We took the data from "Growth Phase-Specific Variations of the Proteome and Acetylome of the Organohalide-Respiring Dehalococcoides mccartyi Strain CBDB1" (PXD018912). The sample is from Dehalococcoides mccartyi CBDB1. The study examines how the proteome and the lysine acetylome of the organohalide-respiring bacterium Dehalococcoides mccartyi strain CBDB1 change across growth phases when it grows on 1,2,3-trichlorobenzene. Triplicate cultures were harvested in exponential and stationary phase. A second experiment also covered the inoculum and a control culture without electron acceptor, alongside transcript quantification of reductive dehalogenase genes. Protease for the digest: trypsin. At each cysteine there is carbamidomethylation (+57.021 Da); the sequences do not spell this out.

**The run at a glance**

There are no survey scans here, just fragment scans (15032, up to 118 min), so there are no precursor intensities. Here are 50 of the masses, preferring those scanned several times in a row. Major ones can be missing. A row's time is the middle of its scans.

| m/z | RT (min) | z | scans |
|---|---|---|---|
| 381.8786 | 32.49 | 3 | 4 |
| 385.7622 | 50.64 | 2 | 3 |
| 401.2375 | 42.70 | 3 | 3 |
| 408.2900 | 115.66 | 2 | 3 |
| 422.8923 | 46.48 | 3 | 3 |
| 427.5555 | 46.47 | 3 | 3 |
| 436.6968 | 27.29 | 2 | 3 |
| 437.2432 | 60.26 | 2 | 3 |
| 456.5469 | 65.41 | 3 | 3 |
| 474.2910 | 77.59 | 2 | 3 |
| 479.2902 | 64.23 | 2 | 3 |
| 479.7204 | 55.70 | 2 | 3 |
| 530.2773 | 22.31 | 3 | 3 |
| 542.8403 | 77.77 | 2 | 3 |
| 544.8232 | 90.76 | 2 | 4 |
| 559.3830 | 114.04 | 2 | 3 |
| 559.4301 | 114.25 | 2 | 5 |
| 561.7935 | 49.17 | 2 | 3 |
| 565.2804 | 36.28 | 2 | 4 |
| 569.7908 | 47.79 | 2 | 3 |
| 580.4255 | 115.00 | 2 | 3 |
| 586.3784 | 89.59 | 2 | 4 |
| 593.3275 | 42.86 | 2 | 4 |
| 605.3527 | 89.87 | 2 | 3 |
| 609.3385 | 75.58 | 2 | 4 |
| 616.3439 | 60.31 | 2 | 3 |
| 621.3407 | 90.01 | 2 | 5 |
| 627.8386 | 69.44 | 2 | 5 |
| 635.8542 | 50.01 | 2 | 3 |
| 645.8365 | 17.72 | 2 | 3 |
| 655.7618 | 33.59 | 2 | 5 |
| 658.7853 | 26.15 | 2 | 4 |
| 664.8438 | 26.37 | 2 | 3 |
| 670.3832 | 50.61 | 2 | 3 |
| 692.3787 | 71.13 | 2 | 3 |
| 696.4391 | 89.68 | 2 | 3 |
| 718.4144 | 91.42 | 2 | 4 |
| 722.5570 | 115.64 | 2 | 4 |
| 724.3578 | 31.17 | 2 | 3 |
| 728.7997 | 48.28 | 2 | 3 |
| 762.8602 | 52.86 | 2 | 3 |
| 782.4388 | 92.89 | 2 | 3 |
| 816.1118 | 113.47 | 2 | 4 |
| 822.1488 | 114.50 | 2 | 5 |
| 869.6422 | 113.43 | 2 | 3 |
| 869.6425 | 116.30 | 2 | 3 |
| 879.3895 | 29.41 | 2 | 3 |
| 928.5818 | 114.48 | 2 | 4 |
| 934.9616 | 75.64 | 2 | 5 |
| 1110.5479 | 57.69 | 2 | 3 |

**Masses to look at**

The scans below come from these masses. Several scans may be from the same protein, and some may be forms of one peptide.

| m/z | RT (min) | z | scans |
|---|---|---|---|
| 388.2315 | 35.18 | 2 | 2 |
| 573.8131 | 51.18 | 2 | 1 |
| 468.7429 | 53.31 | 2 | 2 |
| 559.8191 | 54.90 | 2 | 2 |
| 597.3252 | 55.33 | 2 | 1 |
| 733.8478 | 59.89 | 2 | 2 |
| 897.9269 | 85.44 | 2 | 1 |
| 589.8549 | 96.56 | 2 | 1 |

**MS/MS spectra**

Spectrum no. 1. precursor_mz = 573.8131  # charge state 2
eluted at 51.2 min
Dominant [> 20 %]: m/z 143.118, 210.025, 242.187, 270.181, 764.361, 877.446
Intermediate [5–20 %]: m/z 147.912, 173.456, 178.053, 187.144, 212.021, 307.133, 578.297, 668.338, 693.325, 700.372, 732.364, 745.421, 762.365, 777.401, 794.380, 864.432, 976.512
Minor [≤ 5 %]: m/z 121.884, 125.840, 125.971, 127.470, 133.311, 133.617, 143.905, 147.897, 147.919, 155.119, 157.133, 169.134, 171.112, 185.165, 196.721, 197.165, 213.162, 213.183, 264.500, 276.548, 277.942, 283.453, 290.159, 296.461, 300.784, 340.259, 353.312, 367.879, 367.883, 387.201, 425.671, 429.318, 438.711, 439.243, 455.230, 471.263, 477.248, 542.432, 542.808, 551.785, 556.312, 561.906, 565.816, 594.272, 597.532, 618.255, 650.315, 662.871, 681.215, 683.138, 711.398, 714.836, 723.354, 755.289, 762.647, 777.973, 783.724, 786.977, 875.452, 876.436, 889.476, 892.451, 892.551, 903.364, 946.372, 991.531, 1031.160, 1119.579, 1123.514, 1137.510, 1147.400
Fragment matches: nothing assigned
Match: no reliable match

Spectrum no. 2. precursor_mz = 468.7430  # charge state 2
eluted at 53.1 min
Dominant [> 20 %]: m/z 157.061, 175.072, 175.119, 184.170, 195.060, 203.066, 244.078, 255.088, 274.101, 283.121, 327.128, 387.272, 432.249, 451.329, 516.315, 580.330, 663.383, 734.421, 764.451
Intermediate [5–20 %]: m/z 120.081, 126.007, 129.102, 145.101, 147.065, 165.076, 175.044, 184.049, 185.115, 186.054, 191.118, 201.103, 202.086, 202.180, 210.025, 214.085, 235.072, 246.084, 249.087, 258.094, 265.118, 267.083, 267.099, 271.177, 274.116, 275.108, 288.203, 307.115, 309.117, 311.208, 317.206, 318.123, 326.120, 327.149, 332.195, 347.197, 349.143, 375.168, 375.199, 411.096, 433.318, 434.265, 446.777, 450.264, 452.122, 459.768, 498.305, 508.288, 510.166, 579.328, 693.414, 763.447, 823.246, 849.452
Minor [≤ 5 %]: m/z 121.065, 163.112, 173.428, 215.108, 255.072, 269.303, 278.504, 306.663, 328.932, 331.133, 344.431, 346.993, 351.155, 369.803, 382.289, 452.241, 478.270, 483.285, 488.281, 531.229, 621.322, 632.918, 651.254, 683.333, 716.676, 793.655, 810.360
Fragment matches:
175.119  y1
288.203  y2
387.272  y3
516.315  y4
663.383  y5
332.195  y5²⁺
734.421  y6
849.452  y7
203.066  b2
274.101  b3
271.177  y2-NH3
498.305  y4-H2O
175.072  a2
120.081  immonium F
Match: SDAFEVLR
Probability: 99%
Runners-up: none found
From: CBS domain protein (cbdbA904, A0A916P4Y4)

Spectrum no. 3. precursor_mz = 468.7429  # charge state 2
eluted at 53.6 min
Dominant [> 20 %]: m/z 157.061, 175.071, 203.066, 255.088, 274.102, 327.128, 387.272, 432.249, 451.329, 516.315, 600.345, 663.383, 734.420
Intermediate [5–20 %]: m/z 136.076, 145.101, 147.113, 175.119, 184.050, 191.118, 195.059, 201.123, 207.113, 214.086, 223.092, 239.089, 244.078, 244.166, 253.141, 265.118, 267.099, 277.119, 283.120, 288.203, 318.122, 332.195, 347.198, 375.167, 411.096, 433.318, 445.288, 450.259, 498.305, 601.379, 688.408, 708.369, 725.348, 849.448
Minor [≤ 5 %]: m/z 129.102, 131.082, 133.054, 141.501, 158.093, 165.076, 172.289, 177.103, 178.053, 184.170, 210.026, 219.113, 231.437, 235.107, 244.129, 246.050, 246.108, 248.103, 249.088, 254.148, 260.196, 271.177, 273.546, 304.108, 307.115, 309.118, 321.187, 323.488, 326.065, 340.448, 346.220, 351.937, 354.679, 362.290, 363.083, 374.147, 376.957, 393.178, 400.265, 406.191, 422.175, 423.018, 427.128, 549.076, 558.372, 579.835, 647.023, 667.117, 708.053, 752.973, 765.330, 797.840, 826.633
Same precursor as scan 2. Shared peaks include that scan's y1, y2, y3, y4, y5, y5²⁺, y6 and y7.
Fragment matches:
175.119  y1
288.203  y2
387.272  y3
516.315  y4
663.383  y5
332.195  y5²⁺
734.420  y6
849.448  y7
203.066  b2
274.102  b3
158.093  y1-NH3
271.177  y2-NH3
498.305  y4-H2O
175.071  a2
246.108  a3
191.118  AF-CO internal
219.113  AF internal
277.119  FE internal
Match: SDAFEVLR
Probability: 99%
Runners-up: none found
From: CBS domain protein (cbdbA904, A0A916P4Y4)

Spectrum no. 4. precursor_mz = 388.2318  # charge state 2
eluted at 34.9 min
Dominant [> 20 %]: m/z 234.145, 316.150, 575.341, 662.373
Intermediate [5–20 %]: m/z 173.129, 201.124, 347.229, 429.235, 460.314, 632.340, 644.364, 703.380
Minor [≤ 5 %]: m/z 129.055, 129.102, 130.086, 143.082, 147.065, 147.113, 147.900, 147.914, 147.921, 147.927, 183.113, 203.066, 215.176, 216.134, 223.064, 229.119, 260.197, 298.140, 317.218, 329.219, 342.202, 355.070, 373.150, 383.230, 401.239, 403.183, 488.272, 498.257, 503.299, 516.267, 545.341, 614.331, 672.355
Fragment matches:
147.113  y1
234.145  y2
347.229  y3
460.314  y4
575.341  y5
662.373  y6
201.124  b2
316.150  b3
429.235  b4
129.102  y1-H2O
130.086  y1-NH3
216.134  y2-H2O
329.219  y3-H2O
644.364  y6-H2O
183.113  b2-H2O
298.140  b3-H2O
173.129  a2
401.239  a4
203.066  SD internal
229.119  DL internal
342.202  DLL internal
Match: ISDLLSK
Probability: 99%
Runners-up: none found
From: CBS domain protein (cbdbA904, A0A916P4Y4)

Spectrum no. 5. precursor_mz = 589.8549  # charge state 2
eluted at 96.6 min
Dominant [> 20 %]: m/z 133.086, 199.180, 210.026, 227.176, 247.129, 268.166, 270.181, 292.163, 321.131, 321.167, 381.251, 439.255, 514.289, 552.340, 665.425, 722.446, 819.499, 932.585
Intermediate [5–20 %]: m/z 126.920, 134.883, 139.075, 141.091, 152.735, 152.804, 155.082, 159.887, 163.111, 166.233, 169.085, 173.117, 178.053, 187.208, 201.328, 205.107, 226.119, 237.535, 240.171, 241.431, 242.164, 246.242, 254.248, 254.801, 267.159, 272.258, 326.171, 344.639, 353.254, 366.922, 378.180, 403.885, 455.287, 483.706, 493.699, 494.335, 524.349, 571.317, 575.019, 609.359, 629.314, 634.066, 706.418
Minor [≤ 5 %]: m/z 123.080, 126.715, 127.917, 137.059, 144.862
Fragment matches:
247.129  y2
514.289  y5
227.176  b2
455.287  b4
552.340  b5
665.425  b6
819.499  b8
932.585  b9
609.359  y6-H2O
706.418  y7-H2O
199.180  a2
524.349  a5
268.166  IPG internal
326.171  IDP internal
381.251  IPGL internal
439.255  IIDP internal
Match: IIIDPIPGLLD
Probability: 80%
Runners-up: none of these [20%]
From: Ribosome maturation factor RimM (rimM, Q3ZZT5), if the peptide is right

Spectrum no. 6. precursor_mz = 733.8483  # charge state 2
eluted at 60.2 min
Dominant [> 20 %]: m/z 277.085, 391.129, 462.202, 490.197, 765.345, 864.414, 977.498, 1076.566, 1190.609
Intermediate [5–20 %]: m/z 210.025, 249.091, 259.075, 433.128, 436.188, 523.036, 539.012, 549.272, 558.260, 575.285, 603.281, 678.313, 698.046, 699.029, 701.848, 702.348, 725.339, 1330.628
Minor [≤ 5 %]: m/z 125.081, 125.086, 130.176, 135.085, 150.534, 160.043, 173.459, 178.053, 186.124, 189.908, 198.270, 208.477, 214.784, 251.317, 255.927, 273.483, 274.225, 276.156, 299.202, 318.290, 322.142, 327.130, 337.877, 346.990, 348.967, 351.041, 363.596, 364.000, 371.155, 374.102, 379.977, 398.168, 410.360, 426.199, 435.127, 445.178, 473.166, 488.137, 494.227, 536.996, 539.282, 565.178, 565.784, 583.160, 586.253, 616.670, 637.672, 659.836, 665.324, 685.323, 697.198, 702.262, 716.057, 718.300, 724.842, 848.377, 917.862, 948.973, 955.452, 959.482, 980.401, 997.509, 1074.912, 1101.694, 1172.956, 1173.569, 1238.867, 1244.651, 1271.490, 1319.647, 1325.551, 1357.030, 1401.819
Fragment matches:
276.156  y2
436.188  y3
549.272  y4
678.313  y5
765.345  y6
864.414  y7
977.498  y8
1076.566  y9
1190.609  y10
1319.647  y11
277.085  b2
391.129  b3
490.197  b4
603.281  b5
702.348  b6
959.482  y8-H2O
259.075  b2-H2O
327.130  b3-CH4SO
374.102  b3-NH3
426.199  b4-CH4SO
473.166  b4-NH3
539.282  b5-CH4SO
586.253  b5-NH3
685.323  b6-NH3
249.091  a2
462.202  a4
575.285  a5
701.848  prec-CH4SO²⁺
724.842  prec-H2O²⁺
725.339  prec-NH3²⁺
Match: M(ox)ENVIVSELCEK
Probability: 99%
Runners-up: none found
From: CBS domain protein (cbdbA904, A0A916P4Y4)

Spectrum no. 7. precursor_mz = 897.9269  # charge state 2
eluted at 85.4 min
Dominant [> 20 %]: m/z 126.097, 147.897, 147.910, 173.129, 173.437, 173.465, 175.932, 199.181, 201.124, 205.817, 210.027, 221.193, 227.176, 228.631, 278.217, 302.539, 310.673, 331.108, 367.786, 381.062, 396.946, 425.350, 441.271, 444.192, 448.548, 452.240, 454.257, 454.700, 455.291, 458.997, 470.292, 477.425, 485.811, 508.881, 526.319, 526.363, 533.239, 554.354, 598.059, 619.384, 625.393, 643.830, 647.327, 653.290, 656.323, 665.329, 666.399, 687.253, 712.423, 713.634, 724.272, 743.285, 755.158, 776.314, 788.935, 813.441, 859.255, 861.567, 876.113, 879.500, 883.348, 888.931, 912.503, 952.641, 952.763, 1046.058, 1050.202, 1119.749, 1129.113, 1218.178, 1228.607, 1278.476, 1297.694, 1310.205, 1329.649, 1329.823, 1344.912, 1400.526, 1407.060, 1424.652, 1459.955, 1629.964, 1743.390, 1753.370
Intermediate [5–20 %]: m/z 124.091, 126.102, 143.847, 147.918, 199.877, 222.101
Fragment matches:
883.348  y8
227.176  b2
441.271  b4
554.354  b5
625.393  b6
712.423  b7
912.503  b9
1228.607  b12
1329.649  b13
201.124  y2-H2O
199.181  a2
526.363  a5
Match: LLVDIASAESDNTCSLS
Probability: 95%
Runners-up: none found
From: CBS domain protein (cbdbA904, A0A916P4Y4)

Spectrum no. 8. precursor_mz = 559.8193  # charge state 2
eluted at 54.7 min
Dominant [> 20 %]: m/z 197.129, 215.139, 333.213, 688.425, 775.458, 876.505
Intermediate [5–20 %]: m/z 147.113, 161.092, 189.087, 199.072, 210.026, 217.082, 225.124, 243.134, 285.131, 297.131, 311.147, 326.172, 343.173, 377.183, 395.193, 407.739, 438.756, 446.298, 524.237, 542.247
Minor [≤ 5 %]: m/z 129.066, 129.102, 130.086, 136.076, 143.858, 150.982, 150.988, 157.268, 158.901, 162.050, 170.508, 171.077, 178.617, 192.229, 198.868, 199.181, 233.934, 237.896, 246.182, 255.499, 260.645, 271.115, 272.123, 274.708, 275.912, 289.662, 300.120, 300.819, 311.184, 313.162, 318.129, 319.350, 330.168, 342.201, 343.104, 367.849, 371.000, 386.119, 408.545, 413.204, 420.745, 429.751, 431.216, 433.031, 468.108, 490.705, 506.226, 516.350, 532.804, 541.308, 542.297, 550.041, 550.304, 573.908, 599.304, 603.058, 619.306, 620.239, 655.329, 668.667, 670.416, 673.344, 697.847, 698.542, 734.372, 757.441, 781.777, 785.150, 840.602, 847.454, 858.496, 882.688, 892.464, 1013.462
Fragment matches:
147.113  y1
246.182  y2
333.213  y3
446.298  y4
688.425  y6
775.458  y7
876.505  y8
438.756  y8²⁺
243.134  b2
431.216  b4
673.344  b6
129.102  y1-H2O
130.086  y1-NH3
670.416  y6-H2O
757.441  y7-H2O
858.496  y8-H2O
429.751  y8-H2O²⁺
225.124  b2-H2O
326.172  b3-H2O
413.204  b4-H2O
542.247  b5-H2O
655.329  b6-H2O
215.139  a2
161.092  TS-CO internal
171.077  TS-H2O internal
189.087  TS internal
199.072  SE-H2O internal
217.082  SE internal
300.120  TSE-H2O internal
318.129  TSE internal
330.168  SEI internal
Match: EITSEIISVK
Probability: 99%
Runners-up: none found
From: CBS domain protein (cbdbA904, A0A916P4Y4)

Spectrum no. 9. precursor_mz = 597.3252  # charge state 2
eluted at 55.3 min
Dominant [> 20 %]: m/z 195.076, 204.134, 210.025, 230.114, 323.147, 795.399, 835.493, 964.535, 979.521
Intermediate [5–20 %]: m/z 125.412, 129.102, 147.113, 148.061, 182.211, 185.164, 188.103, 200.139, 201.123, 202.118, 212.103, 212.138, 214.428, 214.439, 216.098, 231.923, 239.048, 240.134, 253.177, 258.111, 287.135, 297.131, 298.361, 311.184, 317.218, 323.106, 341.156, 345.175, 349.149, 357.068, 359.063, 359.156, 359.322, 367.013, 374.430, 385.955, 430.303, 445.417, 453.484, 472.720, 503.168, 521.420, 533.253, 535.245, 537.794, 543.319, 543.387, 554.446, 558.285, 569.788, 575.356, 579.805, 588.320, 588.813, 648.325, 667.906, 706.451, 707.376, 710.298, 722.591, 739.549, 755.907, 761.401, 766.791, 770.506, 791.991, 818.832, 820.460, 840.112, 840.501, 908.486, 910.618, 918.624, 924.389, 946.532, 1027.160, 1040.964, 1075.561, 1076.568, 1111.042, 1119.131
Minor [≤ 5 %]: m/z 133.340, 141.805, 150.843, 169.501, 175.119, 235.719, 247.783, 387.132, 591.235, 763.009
Fragment matches:
147.113  y1
204.134  y2
317.218  y3
430.303  y4
543.387  y5
706.451  y6
835.493  y7
964.535  y8
230.114  b2
359.156  b3
129.102  y1-H2O
946.532  y8-H2O
1075.561  y9-NH3
537.794  y9-H2O²⁺
212.103  b2-H2O
202.118  a2
588.320  prec-H2O²⁺
588.813  prec-NH3²⁺
1076.568  y9-NH3 13C
Match: TQEEYILIGK
Probability: 99%
Runners-up: none found
From: Ribosome maturation factor RimM (rimM, Q3ZZT5)

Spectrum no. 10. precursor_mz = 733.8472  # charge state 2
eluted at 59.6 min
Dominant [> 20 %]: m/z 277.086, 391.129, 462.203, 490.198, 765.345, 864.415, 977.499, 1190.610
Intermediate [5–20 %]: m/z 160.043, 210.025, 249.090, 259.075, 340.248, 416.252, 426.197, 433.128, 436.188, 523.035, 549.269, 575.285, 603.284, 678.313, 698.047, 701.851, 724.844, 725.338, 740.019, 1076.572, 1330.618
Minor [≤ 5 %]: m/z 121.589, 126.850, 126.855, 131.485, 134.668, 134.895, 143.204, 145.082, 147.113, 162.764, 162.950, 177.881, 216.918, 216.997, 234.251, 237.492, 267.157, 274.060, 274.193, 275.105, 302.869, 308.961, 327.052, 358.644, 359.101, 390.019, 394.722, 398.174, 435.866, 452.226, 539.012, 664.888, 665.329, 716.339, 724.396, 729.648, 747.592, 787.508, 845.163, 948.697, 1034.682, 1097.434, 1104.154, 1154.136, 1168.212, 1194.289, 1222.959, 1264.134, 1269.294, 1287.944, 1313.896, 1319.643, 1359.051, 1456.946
The same precursor as scan 6. Shared peaks include that scan's y4, y5, y6, y7, y8, y9, y10 and y11.
Fragment matches:
147.113  y1
436.188  y3
549.269  y4
678.313  y5
765.345  y6
864.415  y7
977.499  y8
1076.572  y9
1190.610  y10
1319.643  y11
277.086  b2
391.129  b3
490.198  b4
603.284  b5
259.075  b2-H2O
426.197  b4-CH4SO
249.090  a2
462.203  a4
575.285  a5
701.851  prec-CH4SO²⁺
724.844  prec-H2O²⁺
725.338  prec-NH3²⁺
Match: M(ox)ENVIVSELCEK
Probability: 99%
Runners-up: none found
From: CBS domain protein (cbdbA904, A0A916P4Y4)

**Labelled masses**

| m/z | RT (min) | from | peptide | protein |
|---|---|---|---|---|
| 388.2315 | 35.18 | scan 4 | ISDLLSK | cbdbA904 |
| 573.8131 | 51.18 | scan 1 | unknown | - |
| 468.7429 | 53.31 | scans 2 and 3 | SDAFEVLR | cbdbA904 |
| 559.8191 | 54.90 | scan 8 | EITSEIISVK | cbdbA904 |
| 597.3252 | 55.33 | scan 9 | TQEEYILIGK | rimM |
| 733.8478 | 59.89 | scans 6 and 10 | M(ox)ENVIVSELCEK | cbdbA904 |
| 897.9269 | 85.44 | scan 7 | LLVDIASAESDNTCSLS | cbdbA904 |
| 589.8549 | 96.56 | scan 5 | IIIDPIPGLLD (uncertain) | rimM, if the peptide is right |

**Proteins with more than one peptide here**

- Scans 2, 3, 4, 6, 7, 8 and 10: 5 peptides of CBS domain protein (cbdbA904, A0A916P4Y4). These scans cover residues 1-12, 79-86, 95-104 and 139-162 of its 162 residues.